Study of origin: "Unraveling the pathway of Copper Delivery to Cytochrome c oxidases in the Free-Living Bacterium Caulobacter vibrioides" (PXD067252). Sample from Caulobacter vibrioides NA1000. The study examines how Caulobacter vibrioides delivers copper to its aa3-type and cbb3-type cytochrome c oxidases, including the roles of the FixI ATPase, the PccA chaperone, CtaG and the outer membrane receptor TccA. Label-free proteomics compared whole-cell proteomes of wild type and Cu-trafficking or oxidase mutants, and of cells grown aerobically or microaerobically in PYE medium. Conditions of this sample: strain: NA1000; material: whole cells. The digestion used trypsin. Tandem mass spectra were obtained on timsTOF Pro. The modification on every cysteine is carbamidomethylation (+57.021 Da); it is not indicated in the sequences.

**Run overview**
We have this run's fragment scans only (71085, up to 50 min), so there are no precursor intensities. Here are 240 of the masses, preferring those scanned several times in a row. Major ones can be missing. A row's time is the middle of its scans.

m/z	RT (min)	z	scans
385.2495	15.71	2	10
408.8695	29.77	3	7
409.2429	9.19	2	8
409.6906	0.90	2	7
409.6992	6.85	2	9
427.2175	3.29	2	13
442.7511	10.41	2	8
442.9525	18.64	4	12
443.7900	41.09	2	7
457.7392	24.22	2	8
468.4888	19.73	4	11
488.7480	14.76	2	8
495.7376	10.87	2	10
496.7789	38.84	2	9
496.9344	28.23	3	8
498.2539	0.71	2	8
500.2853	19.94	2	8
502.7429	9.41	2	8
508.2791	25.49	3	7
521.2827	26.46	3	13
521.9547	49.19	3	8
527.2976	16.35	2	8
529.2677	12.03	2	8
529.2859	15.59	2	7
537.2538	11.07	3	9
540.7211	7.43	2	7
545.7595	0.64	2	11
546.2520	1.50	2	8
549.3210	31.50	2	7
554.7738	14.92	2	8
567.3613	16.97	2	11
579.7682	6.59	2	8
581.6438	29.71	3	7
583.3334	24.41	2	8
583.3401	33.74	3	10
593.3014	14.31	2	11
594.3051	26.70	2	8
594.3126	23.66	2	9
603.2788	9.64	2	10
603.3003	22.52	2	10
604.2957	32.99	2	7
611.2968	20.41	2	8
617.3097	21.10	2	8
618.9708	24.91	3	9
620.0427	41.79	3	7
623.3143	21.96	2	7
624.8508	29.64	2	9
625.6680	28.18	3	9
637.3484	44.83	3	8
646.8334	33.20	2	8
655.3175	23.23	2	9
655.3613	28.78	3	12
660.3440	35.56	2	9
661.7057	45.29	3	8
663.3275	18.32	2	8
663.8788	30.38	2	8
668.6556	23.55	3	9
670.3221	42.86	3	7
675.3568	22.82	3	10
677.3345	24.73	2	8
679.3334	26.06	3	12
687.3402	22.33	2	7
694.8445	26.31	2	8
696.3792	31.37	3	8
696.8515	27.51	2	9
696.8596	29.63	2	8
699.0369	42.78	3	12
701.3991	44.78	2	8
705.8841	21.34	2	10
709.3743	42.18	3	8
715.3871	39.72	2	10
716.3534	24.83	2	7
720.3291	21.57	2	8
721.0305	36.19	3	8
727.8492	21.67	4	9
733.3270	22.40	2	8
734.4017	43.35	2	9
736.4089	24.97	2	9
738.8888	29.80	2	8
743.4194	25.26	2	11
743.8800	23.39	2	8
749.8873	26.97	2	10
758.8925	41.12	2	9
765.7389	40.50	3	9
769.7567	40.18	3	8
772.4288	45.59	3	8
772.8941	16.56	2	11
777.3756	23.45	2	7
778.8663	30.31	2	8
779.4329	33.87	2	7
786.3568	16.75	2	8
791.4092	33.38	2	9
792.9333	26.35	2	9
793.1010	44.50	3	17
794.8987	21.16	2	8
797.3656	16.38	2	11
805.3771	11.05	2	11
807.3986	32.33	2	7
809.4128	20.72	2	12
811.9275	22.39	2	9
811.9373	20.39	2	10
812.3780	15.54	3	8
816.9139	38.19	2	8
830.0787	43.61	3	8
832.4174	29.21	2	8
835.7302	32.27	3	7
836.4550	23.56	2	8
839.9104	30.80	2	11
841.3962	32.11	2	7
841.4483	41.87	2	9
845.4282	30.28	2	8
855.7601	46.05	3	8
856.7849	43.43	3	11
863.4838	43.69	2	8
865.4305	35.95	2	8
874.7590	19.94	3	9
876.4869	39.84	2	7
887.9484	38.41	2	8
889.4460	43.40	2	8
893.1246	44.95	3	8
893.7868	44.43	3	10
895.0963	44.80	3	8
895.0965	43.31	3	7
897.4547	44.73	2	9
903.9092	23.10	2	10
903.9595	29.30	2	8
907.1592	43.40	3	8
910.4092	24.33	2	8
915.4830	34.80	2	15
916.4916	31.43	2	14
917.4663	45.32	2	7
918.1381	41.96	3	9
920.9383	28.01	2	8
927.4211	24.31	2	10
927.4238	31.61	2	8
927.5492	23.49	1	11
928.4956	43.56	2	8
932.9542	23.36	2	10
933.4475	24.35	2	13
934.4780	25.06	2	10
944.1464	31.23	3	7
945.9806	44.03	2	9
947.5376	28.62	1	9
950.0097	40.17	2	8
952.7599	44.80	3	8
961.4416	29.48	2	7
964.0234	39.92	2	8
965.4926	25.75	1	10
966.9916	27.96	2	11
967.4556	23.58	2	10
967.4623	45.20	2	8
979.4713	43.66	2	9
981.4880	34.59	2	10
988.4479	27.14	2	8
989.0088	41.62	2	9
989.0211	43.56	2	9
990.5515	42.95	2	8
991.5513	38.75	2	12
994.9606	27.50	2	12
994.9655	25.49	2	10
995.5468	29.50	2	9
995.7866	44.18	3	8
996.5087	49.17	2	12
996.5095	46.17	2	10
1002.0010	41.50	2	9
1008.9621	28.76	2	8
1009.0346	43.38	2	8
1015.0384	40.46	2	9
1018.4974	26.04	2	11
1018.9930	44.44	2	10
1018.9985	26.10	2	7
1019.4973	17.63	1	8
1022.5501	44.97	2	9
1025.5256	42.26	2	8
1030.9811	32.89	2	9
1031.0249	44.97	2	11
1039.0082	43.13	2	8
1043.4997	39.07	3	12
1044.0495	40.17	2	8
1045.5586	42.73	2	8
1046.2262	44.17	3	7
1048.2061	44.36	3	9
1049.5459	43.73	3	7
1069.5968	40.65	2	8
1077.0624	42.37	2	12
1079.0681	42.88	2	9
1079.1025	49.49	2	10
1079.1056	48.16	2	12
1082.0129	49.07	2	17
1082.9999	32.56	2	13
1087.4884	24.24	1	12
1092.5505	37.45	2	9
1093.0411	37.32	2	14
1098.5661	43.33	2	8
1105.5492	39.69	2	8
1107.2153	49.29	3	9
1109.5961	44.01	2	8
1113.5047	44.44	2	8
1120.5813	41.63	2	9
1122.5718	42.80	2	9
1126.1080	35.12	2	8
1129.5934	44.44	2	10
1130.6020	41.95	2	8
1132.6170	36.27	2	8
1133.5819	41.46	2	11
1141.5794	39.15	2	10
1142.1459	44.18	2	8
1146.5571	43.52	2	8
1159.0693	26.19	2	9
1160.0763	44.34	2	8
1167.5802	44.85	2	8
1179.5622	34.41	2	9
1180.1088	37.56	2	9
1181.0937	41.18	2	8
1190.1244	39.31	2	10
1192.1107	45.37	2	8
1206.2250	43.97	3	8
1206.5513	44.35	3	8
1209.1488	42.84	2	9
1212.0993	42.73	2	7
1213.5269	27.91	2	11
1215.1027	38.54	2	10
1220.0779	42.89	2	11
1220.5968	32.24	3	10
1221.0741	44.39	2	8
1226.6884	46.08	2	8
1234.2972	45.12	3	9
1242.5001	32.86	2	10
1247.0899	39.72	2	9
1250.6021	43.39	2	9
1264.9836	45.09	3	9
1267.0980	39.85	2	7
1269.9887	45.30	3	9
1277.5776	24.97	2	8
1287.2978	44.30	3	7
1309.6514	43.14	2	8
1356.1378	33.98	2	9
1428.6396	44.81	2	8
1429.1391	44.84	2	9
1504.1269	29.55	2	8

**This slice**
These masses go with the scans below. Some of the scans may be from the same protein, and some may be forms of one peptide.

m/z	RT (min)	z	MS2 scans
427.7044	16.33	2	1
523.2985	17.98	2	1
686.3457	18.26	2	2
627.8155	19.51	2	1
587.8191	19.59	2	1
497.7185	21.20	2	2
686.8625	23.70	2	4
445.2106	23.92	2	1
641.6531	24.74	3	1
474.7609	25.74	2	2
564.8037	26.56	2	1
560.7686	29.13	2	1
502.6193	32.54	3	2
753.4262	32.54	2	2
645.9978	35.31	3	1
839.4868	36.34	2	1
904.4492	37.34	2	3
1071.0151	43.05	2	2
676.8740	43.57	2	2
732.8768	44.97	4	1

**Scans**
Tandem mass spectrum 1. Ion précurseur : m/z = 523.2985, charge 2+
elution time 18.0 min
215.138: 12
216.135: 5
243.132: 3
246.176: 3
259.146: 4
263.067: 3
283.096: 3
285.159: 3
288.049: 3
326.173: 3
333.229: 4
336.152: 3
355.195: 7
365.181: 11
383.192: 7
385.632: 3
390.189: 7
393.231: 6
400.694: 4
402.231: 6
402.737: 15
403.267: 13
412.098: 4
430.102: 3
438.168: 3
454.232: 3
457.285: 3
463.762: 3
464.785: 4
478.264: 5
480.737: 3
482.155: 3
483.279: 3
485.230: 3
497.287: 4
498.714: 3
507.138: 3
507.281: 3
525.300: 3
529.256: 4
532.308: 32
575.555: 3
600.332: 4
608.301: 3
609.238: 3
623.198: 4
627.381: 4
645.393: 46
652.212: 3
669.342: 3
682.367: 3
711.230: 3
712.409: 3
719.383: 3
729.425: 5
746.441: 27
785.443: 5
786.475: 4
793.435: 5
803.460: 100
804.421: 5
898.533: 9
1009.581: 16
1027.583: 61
Fragment annotation: y4 (403.267) | y5 (532.308) | y6 (645.393) | y7 (746.441) | y8 (803.460) | y8^2+ (402.231) | b2 (243.132) | y6-H2O (627.381) | y8-H2O^2+ (393.231) | y9-H2O (898.533) | b4-H2O (383.192) | a2 (215.138)
Call: ELGTLEAGKK, 99%
Protein: Metal-dependent hydrolase (CCNA_00695, A0A0H3C7L1)

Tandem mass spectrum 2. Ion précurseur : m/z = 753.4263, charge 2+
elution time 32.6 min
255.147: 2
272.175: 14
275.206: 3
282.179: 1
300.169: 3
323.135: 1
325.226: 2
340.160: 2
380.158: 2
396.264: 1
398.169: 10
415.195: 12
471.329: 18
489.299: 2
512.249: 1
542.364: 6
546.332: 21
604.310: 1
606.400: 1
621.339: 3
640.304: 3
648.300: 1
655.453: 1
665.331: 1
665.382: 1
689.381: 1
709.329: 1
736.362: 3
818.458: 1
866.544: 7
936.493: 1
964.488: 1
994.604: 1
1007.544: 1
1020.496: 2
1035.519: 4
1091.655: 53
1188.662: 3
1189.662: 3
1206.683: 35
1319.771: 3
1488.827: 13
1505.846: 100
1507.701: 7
Fragment annotation: y2 (275.206) | y4 (471.329) | y5 (542.364) | y6 (655.453) | y8 (866.544) | y9 (994.604) | y10 (1091.655) | y10^2+ (546.332) | y11 (1206.683) | y12 (1319.771) | b2 (300.169) | b3 (415.195) | b4 (512.249) | b5 (640.304) | b8 (964.488) | b9 (1035.519) | y9-NH3^2+ (489.299) | y11-H2O (1188.662) | y11-NH3 (1189.662) | a2 (272.175) | a8 (936.493) | prec (1505.846) | internal PIA (282.179) | internal PQN (340.160) | internal PIAPVK (606.400) | internal PQNPIA (621.339)
Call: WIDPQNPIAPVKK, 99%
Protein: Acyl-CoA thioesterase 2 (CCNA_03764, A0A0H3CDZ4)

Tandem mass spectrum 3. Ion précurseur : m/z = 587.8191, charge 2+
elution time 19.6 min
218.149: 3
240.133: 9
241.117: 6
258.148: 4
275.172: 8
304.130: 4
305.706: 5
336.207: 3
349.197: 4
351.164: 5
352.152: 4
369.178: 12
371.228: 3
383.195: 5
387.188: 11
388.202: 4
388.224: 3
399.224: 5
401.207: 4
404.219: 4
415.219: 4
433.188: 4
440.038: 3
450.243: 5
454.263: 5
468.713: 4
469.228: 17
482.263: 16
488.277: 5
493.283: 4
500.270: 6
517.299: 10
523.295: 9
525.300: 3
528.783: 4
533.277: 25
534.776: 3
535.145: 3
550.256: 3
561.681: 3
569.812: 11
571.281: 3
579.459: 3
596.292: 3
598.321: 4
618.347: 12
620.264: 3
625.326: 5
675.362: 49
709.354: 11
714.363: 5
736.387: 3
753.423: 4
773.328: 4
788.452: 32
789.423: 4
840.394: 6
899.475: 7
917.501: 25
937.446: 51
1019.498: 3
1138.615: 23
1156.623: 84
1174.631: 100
Fragment annotation: y3 (275.172) | y4 (404.219) | y5 (517.299) | y6 (618.347) | y7 (675.362) | y8 (788.452) | y9 (917.501) | y10^2+ (523.295) | b2 (258.148) | b3 (387.188) | b4 (500.270) | y9-H2O (899.475) | y9-H2O^2+ (450.243) | b2-H2O (240.133) | b2-NH3 (241.117) | b3-H2O (369.178) | b4-H2O (482.263) | b7-H2O (753.423) | prec (1174.631) | internal KEL (371.228) | internal ELGT (401.207) | internal TLEA (415.219)
Call: EKELGTLEAGK, 99%
Protein: Metal-dependent hydrolase (CCNA_00695, A0A0H3C7L1)

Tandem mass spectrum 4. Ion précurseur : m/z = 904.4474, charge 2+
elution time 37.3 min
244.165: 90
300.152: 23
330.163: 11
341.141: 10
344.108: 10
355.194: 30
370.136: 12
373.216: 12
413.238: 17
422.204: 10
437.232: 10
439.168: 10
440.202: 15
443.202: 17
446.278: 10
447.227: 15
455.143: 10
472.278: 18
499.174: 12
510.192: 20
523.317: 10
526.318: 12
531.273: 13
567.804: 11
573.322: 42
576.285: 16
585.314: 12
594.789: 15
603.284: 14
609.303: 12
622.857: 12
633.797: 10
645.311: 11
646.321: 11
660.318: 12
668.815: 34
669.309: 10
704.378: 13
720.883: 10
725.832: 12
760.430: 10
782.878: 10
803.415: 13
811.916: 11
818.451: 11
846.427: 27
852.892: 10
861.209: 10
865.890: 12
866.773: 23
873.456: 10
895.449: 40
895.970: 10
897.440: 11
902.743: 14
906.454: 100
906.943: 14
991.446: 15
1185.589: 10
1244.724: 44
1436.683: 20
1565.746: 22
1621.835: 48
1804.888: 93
Fragment annotation: y2 (244.165) | y4 (472.278) | y5 (573.322) | y6 (704.378) | y14 (1621.835) | b9 (991.446) | b12^2+ (668.815) | b14^2+ (782.878) | y3-H2O (355.194) | y10-H2O (1185.589) | prec-H2O^2+ (895.449)
Call: ADVTAFDRDLMTVEPK, 90%
Protein: Metal-dependent hydrolase (CCNA_00695, A0A0H3C7L1)

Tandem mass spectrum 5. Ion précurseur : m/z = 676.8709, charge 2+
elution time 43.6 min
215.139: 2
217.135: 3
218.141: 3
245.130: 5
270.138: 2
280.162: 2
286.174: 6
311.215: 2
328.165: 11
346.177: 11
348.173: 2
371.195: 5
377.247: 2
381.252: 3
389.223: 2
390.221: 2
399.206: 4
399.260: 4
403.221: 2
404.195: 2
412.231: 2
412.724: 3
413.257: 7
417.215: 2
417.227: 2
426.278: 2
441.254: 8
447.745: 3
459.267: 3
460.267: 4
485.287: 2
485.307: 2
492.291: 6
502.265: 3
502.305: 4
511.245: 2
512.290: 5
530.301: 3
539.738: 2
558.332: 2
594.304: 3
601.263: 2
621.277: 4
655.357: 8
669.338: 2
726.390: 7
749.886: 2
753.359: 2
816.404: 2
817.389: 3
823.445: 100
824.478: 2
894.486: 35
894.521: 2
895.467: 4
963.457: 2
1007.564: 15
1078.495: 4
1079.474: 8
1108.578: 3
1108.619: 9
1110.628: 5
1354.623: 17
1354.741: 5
Fragment annotation: y4 (492.291) | y5 (655.357) | y6 (726.390) | y7 (823.445) | y7^2+ (412.231) | y8 (894.486) | y8^2+ (447.745) | y9 (1007.564) | y10 (1108.619) | b2 (245.130) | b3 (346.177) | b4 (459.267) | b5 (530.301) | b3-H2O (328.165) | b4-H2O (441.254) | b5-H2O (512.290) | a2 (217.135) | a5 (502.305) | internal LT (215.139) | internal TLA (286.174) | internal LTLA (399.260) | internal PAYAV (502.265)
Call: MLTLAPAYAVFR, 99%
Protein: Metal-dependent hydrolase (CCNA_00695, A0A0H3C7L1)

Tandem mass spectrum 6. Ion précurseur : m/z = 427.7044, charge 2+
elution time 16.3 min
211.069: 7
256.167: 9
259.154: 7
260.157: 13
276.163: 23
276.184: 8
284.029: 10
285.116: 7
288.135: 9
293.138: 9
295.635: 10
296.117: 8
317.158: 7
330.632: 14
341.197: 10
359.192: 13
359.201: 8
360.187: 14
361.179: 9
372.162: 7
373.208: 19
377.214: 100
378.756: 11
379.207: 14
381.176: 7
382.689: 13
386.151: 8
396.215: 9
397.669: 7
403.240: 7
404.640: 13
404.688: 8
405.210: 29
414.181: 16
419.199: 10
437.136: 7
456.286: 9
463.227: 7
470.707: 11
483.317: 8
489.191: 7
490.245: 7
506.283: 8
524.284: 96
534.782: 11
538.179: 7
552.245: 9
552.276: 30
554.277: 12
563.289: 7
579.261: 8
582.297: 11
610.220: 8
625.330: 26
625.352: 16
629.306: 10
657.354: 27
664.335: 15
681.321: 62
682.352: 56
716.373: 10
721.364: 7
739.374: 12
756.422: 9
Fragment annotation: y2 (276.163) | y3 (377.214) | y4 (524.284) | y5 (625.330) | y6 (682.352) | y7 (739.374) | y3-H2O (359.201) | y3-NH3 (360.187) | y6-H2O (664.335) | y7-H2O (721.364)
Call: DGGTFTTR, 99%
Protein: Acyl-CoA thioesterase 2 (CCNA_03764, A0A0H3CDZ4)

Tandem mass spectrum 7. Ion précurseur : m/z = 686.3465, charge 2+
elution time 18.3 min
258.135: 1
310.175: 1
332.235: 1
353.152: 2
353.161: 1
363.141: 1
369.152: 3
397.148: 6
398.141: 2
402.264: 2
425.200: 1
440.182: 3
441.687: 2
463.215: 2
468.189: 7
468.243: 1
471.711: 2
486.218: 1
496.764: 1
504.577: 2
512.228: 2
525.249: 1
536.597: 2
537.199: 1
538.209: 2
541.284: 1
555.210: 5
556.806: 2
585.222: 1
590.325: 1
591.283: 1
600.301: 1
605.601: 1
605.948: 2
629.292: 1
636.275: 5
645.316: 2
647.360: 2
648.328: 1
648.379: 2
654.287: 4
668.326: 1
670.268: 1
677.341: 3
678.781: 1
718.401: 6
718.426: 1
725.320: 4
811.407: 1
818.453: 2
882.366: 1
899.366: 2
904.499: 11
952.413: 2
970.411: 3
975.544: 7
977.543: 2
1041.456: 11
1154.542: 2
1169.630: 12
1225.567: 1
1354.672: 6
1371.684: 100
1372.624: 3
Fragment annotation: y4 (402.264) | y7 (647.360) | y8 (718.401) | y10 (904.499) | y11 (975.544) | y12^2+ (556.806) | y13 (1169.630) | b4 (397.148) | b5 (468.189) | b6 (555.210) | b7 (654.287) | b8 (725.320) | b11 (970.411) | b12 (1041.456) | b13 (1154.542) | b14 (1225.567) | b6-H2O (537.199) | b7-H2O (636.275) | b11-H2O (952.413) | b12-H2O^2+ (512.228) | a4 (369.152) | prec-H2O^2+ (677.341) | prec (1371.684)
Call: SDGHASVASSAALAK, 99%
Protein: Metal-dependent hydrolase (CCNA_00695, A0A0H3C7L1)

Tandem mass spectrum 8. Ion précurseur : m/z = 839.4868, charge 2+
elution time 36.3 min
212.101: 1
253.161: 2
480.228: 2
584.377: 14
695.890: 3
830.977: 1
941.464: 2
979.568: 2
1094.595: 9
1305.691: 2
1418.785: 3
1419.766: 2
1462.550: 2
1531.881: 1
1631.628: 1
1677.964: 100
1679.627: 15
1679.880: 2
Fragment annotation: y5 (584.377) | b9 (979.568) | b10 (1094.595) | b12 (1305.691) | b13 (1418.785) | y13-H2O^2+ (695.890) | prec-NH3^2+ (830.977) | prec (1677.964)
Call: LRPGSQLNIDPNLLK, 90%
Protein: Peptidoglycan binding domain/FecR protein (CCNA_03435, A0A0H3CEX3)

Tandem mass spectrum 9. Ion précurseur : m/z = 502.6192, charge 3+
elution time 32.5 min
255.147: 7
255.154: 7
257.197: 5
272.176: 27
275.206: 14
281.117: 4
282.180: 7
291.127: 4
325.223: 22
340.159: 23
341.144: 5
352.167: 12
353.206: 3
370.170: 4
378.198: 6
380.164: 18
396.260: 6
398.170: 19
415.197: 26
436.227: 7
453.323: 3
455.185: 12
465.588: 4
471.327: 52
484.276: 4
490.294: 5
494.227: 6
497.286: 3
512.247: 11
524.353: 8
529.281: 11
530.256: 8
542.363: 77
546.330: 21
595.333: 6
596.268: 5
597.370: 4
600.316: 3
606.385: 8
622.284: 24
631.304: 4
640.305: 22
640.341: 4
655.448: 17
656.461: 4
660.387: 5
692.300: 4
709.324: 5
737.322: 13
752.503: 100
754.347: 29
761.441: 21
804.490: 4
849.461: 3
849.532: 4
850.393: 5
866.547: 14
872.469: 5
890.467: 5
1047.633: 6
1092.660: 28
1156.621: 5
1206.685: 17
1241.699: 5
The same neutral mass as scan 2, in a different charge state and at about the same time. The peaks in common include scan 2's b5, y2, y4, y5, y6, y8, y10^2+ and y11.
Fragment annotation: y2 (275.206) | y4 (471.327) | y5 (542.363) | y6 (655.448) | y7 (752.503) | y8 (866.547) | y10^2+ (546.330) | y11 (1206.685) | y12^2+ (660.387) | b3 (415.197) | b4 (512.247) | b5 (640.305) | b6 (754.347) | y2-H2O (257.197) | y11-NH3^2+ (595.333) | b6-NH3 (737.322) | a2 (272.176) | internal PIA (282.180) | internal PVK (325.223) | internal PQN (340.159) | internal DPQ (341.144) | internal APVK (396.260) | internal DPQN (455.185)
Call: WIDPQNPIAPVKK, 99%
Protein: Acyl-CoA thioesterase 2 (CCNA_03764, A0A0H3CDZ4)

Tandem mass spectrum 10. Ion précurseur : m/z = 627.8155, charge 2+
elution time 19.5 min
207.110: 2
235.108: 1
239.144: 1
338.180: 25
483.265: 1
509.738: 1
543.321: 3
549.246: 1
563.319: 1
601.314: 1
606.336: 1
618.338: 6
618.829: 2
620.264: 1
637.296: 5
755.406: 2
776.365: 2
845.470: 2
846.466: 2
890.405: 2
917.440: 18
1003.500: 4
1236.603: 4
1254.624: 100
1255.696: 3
Fragment annotation: y2 (338.180) | y5 (637.296) | b2 (235.108) | b5 (618.338) | b8 (917.440) | y5-NH3 (620.264) | y6-NH3 (776.365) | y7-NH3 (890.405) | y8-NH3 (1003.500) | b5-NH3 (601.314) | a2 (207.110) | prec (1254.624)
Call: AYLNRPSDYR, 90%
Protein: Peptidoglycan binding domain/FecR protein (CCNA_03435, A0A0H3CEX3)

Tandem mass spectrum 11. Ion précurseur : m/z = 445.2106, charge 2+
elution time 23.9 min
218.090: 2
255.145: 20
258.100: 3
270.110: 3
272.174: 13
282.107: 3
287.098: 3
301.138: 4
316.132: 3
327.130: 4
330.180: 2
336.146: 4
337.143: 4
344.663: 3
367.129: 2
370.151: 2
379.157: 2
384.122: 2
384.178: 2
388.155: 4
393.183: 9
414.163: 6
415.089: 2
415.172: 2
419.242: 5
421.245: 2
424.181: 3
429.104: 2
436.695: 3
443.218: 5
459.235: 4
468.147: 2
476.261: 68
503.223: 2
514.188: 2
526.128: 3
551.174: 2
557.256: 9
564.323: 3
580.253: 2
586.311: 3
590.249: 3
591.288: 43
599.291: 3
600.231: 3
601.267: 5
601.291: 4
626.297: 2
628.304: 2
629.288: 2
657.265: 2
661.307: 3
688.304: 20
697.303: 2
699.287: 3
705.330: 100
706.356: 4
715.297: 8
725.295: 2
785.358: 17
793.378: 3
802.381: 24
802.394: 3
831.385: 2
Fragment annotation: y2 (272.174) | y3 (419.242) | y4 (476.261) | y5 (591.288) | y6 (705.330) | y7 (802.381) | b4 (414.163) | b7 (715.297) | y2-NH3 (255.145) | y4-NH3 (459.235) | y6-NH3 (688.304) | y6-NH3^2+ (344.663) | y7-NH3 (785.358) | y7-NH3^2+ (393.183) | b3-NH3 (282.107) | b6-H2O (600.231) | b7-H2O (697.303) | prec-NH3^2+ (436.695) | internal NDG (287.098) | internal PND (327.130)
Call: SPNDGFPR, 99%
Protein: Acyl-CoA thioesterase 2 (CCNA_03764, A0A0H3CDZ4)

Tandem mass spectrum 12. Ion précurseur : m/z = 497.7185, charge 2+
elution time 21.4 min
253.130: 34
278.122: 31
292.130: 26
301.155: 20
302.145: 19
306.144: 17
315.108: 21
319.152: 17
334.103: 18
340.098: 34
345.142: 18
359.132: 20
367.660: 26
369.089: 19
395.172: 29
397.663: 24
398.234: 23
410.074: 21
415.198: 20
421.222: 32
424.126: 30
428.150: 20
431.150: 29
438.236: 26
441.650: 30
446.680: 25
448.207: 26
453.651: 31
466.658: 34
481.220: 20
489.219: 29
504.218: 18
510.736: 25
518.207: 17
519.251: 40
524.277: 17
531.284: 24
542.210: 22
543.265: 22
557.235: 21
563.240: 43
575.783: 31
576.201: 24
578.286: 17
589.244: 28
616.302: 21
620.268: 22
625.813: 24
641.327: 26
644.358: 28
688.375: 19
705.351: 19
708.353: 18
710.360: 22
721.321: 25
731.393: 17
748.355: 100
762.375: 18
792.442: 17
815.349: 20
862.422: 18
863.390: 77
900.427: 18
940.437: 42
Fragment annotation: y4 (519.251) | y7 (748.355) | y8 (863.390) | b3 (334.103)
Call: MDSAAWGEK, 90%
Protein: Dienelactone hydrolase-related protein (CCNA_00085, A0A0H3C4G2)

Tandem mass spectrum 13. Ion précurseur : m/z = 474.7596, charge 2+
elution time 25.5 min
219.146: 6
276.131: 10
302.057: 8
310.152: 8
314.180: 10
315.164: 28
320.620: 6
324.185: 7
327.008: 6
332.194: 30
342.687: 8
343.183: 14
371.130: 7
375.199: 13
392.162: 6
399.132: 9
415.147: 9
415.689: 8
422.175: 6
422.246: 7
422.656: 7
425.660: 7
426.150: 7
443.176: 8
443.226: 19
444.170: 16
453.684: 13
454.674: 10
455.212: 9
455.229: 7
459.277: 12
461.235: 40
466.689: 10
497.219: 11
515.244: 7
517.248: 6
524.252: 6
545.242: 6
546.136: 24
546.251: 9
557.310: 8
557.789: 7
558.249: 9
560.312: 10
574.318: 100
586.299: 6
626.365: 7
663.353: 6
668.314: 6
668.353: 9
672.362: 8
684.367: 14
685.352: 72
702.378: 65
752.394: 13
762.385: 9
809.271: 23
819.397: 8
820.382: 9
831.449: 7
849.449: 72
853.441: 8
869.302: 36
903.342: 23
Fragment annotation: y3 (332.194) | y4 (461.235) | y5 (574.318) | y6 (702.378) | y7 (849.449) | b3 (375.199) | y3-H2O (314.180) | y3-NH3 (315.164) | y4-H2O (443.226) | y6-H2O (684.367) | y6-NH3 (685.352) | y6-H2O^2+ (342.687) | y6-NH3^2+ (343.183) | y7-H2O (831.449) | a2 (219.146)
Call: VFQLEQGK, 99%
Protein: Peptidoglycan binding domain/FecR protein (CCNA_03435, A0A0H3CEX3)

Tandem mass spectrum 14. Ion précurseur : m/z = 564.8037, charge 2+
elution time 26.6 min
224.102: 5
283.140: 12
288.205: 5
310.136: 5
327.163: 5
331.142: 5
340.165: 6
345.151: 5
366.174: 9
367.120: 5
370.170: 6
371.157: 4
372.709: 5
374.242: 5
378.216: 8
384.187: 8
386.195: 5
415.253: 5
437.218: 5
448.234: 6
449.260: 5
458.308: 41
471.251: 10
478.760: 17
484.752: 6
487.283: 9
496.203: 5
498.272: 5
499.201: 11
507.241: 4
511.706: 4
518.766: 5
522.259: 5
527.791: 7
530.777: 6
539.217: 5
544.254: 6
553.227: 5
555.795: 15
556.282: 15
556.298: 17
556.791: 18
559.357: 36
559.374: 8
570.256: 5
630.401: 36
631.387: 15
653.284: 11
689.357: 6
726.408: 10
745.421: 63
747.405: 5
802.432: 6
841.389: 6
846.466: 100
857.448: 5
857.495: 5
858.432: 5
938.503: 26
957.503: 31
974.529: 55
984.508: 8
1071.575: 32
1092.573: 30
Fragment annotation: y2 (288.205) | y4 (458.308) | y5 (559.357) | y6 (630.401) | y7 (745.421) | y8 (846.466) | y9 (974.529) | y10 (1071.575) | b3 (283.140) | b4 (384.187) | b6 (570.256) | y9-NH3 (957.503) | y9-H2O^2+ (478.760) | b4-H2O (366.174) | b6-NH3 (553.227) | b7-H2O (653.284) | prec-H2O^2+ (555.795) | prec-NH3^2+ (556.298)
Call: GPQTDATGLIR, 99%
Protein: Metal-dependent hydrolase (CCNA_00695, A0A0H3C7L1)

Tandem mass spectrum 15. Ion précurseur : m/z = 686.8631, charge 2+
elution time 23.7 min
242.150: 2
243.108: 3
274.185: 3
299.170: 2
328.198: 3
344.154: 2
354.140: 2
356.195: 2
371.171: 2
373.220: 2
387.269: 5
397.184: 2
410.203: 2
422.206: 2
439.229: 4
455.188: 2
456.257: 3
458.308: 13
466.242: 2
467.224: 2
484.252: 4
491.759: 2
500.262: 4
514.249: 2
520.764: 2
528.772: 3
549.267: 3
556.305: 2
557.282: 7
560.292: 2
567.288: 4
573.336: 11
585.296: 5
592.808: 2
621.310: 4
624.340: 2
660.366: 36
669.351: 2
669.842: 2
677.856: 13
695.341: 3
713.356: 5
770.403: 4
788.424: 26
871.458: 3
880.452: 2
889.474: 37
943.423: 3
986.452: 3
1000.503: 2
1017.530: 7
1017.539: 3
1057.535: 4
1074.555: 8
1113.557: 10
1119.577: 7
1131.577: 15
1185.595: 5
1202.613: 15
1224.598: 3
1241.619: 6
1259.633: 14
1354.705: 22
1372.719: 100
Fragment annotation: y2 (274.185) | y3 (387.269) | y4 (458.308) | y5 (573.336) | y6 (660.366) | y7 (788.424) | y8 (889.474) | y9 (1017.530) | y10 (1074.555) | y11 (1131.577) | y12 (1202.613) | y13 (1259.633) | b3 (242.150) | b4 (299.170) | b5 (356.195) | b6 (484.252) | b7 (585.296) | b8 (713.356) | b11 (986.452) | y5-NH3 (556.305) | y8-H2O (871.458) | y9-NH3 (1000.503) | y9-H2O^2+ (500.262) | y10-NH3 (1057.535) | y10-H2O^2+ (528.772) | y11-H2O (1113.557) | y11-H2O^2+ (557.282) | y12-NH3 (1185.595) | y12-H2O^2+ (592.808) | y13-H2O (1241.619) | y13-H2O^2+ (621.310) | b6-H2O (466.242) | b6-NH3 (467.224) | b7-H2O (567.288) | b8-H2O (695.341) | a5 (328.198) | a6 (456.257) | prec-H2O^2+ (677.856) | prec (1372.719) | internal GGQ (243.108) | internal GGQT (344.154)
Call: LGAGGQTQSDALVR, 99%
Protein: Peptidoglycan binding domain/FecR protein (CCNA_03435, A0A0H3CEX3)

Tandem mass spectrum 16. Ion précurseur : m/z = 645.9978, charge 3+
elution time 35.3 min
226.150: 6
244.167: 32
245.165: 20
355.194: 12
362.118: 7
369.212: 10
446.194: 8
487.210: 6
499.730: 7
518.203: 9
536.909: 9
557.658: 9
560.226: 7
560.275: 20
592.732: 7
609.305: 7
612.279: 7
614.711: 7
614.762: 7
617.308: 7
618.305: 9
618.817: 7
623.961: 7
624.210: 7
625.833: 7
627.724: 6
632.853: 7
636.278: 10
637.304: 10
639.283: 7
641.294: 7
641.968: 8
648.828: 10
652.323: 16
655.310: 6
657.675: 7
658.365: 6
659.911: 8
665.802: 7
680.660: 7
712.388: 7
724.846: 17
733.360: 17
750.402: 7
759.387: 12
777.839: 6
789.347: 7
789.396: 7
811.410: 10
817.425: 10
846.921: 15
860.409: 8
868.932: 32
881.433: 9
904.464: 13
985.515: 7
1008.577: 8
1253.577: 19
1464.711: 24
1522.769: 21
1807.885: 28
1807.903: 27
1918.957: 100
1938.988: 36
Fragment annotation: y2 (244.167) | y13 (1522.769) | y14^2+ (811.410) | y15^2+ (868.932) | y16 (1807.885) | y16^2+ (904.464) | b10^2+ (560.275) | b13 (1464.711) | b15^2+ (846.921) | y3-H2O (355.194) | y15-NH3^2+ (860.409)
Call: KADVTAFDRDLMTVEPK, 90%
Protein: Metal-dependent hydrolase (CCNA_00695, A0A0H3C7L1)

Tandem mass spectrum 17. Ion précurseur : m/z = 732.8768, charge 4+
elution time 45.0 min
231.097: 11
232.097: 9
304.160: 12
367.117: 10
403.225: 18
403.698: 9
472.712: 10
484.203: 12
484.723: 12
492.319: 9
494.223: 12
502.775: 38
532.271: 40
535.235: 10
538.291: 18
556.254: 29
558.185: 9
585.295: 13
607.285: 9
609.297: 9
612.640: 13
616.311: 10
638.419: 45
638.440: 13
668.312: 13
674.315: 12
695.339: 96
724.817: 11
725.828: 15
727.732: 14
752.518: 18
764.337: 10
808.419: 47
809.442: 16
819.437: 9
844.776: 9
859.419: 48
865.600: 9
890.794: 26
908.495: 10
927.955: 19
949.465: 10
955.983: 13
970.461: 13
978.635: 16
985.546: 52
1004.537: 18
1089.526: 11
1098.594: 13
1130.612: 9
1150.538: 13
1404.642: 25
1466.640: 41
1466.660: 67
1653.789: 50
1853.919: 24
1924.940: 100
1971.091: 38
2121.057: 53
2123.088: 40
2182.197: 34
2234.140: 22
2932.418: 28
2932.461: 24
Fragment annotation: y2 (304.160) | y3 (403.225) | y4 (532.271) | y5 (695.339) | y6 (808.419) | y8 (1004.537) | y8^2+ (502.775) | y9^2+ (538.291) | y22^3+ (844.776) | b8^2+ (484.723) | b14 (1653.789) | b16 (1853.919) | b17 (1924.940) | b19 (2121.057) | b20 (2234.140)
Call: VCHSLHAYFIRPGDVTAPVLYEVER, 90%
Protein: Acyl-CoA thioesterase 2 (CCNA_03764, A0A0H3CDZ4)

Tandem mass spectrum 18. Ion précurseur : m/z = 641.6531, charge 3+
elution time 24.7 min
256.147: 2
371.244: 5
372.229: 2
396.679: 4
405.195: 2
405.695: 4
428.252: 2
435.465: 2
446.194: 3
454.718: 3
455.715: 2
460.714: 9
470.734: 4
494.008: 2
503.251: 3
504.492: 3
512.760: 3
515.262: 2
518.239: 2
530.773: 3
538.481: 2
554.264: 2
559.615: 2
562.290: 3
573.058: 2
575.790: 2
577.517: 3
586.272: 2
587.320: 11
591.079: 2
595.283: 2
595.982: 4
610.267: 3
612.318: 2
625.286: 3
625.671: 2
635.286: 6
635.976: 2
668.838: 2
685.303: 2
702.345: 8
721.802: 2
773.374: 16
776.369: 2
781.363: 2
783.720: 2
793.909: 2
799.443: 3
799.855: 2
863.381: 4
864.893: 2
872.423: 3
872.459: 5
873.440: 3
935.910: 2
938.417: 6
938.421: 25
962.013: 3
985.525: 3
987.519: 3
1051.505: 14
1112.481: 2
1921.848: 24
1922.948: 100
Fragment annotation: y3 (371.244) | y5 (587.320) | y6 (702.345) | y7 (773.374) | y8 (872.459) | y9 (985.525) | b4 (586.272) | b7 (938.421) | b8 (1051.505) | b9^2+ (575.790) | y6-NH3 (685.303) | b6-H2O^2+ (396.679) | b7-H2O^2+ (460.714) | prec-NH3^3+ (635.976) | prec (1922.948) | internal SQIV (428.252)
Call: WRNEHSQIVADTDVPR, 90%
Protein: Metal-dependent hydrolase (CCNA_00695, A0A0H3C7L1)

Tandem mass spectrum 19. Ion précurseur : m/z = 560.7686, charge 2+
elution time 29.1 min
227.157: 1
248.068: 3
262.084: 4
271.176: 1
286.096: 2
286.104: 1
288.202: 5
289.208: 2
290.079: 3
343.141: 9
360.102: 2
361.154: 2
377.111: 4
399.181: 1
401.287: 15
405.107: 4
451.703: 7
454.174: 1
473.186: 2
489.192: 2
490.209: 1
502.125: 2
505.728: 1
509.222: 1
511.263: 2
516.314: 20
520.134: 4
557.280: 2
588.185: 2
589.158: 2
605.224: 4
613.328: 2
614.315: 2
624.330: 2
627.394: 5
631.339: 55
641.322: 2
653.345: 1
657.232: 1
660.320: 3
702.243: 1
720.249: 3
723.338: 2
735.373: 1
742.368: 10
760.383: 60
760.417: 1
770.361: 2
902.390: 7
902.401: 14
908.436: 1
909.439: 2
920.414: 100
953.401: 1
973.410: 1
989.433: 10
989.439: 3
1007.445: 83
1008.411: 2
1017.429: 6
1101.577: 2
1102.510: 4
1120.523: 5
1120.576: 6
Fragment annotation: nothing assigned
Call: unassigned

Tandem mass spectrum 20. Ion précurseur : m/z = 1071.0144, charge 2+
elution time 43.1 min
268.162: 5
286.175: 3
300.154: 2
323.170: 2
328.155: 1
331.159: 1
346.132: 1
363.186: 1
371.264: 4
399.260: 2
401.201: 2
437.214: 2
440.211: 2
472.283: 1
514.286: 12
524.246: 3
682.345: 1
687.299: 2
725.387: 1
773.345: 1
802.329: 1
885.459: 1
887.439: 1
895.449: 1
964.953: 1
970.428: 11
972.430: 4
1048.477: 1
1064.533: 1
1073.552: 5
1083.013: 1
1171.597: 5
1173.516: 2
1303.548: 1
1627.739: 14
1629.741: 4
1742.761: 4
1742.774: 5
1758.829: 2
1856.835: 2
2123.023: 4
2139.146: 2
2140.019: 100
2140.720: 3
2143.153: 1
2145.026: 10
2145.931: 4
Fragment annotation: y3 (437.214) | y4 (524.246) | y5 (687.299) | y6 (802.329) | y8 (970.428) | y11 (1303.548) | y15 (1627.739) | y16 (1742.761) | b3 (286.175) | b4 (399.260) | b5 (514.286) | b8 (725.387) | b12 (1171.597) | b3-H2O (268.162) | a4 (371.264) | internal AID (300.154) | internal TAID (401.201)
Call: LTAIDPGGLEGFPADYSFDR, 65% or LTALDPGGLEGFPADYSFDR, 30%
Protein: Peptidoglycan binding domain/FecR protein (CCNA_03435, A0A0H3CEX3)

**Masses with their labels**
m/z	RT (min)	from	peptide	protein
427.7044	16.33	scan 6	DGGTFTTR	Acyl-CoA thioesterase 2 (A0A0H3CDZ4)
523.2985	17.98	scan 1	ELGTLEAGKK	Metal-dependent hydrolase (A0A0H3C7L1)
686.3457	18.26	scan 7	SDGHASVASSAALAK	Metal-dependent hydrolase (A0A0H3C7L1)
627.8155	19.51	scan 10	AYLNRPSDYR	Peptidoglycan binding domain/FecR protein (A0A0H3CEX3)
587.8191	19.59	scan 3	EKELGTLEAGK	Metal-dependent hydrolase (A0A0H3C7L1)
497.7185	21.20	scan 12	MDSAAWGEK	Dienelactone hydrolase-related protein (A0A0H3C4G2)
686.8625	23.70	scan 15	LGAGGQTQSDALVR	Peptidoglycan binding domain/FecR protein (A0A0H3CEX3)
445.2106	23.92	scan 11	SPNDGFPR	Acyl-CoA thioesterase 2 (A0A0H3CDZ4)
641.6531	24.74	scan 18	WRNEHSQIVADTDVPR	Metal-dependent hydrolase (A0A0H3C7L1)
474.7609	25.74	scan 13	VFQLEQGK	Peptidoglycan binding domain/FecR protein (A0A0H3CEX3)
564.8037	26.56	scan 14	GPQTDATGLIR	Metal-dependent hydrolase (A0A0H3C7L1)
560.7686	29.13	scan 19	unknown	-
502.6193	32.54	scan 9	WIDPQNPIAPVKK	Acyl-CoA thioesterase 2 (A0A0H3CDZ4)
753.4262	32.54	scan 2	WIDPQNPIAPVKK	Acyl-CoA thioesterase 2 (A0A0H3CDZ4)
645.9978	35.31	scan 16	KADVTAFDRDLMTVEPK	Metal-dependent hydrolase (A0A0H3C7L1)
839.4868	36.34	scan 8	LRPGSQLNIDPNLLK	Peptidoglycan binding domain/FecR protein (A0A0H3CEX3)
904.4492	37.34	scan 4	ADVTAFDRDLMTVEPK	Metal-dependent hydrolase (A0A0H3C7L1)
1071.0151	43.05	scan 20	LTAIDPGGLEGFPADYSFDR (I or L uncertain)	Peptidoglycan binding domain/FecR protein (A0A0H3CEX3)
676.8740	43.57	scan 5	MLTLAPAYAVFR	Metal-dependent hydrolase (A0A0H3C7L1)
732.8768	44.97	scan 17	VCHSLHAYFIRPGDVTAPVLYEVER	Acyl-CoA thioesterase 2 (A0A0H3CDZ4)

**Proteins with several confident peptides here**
- Scans 1, 3, 4, 5, 7, 14, 16 and 18: 8 peptides of Metal-dependent hydrolase (CCNA_00695, A0A0H3C7L1). These scans cover residues 160-174, 282-292, 375-390 and 485-524 of its 544 residues.
- Scans 2, 6, 9, 11 and 17: 4 peptides of Acyl-CoA thioesterase 2 (CCNA_03764, A0A0H3CDZ4). These scans cover residues 25-32, 54-78, 81-88 and 160-172 of its 284 residues.
- Scans 8, 10, 13, 15 and 20: 5 peptides of Peptidoglycan binding domain/FecR protein (CCNA_03435, A0A0H3CEX3). These scans cover residues 59-68, 82-96, 177-184, 272-285 and 340-359 of its 457 residues.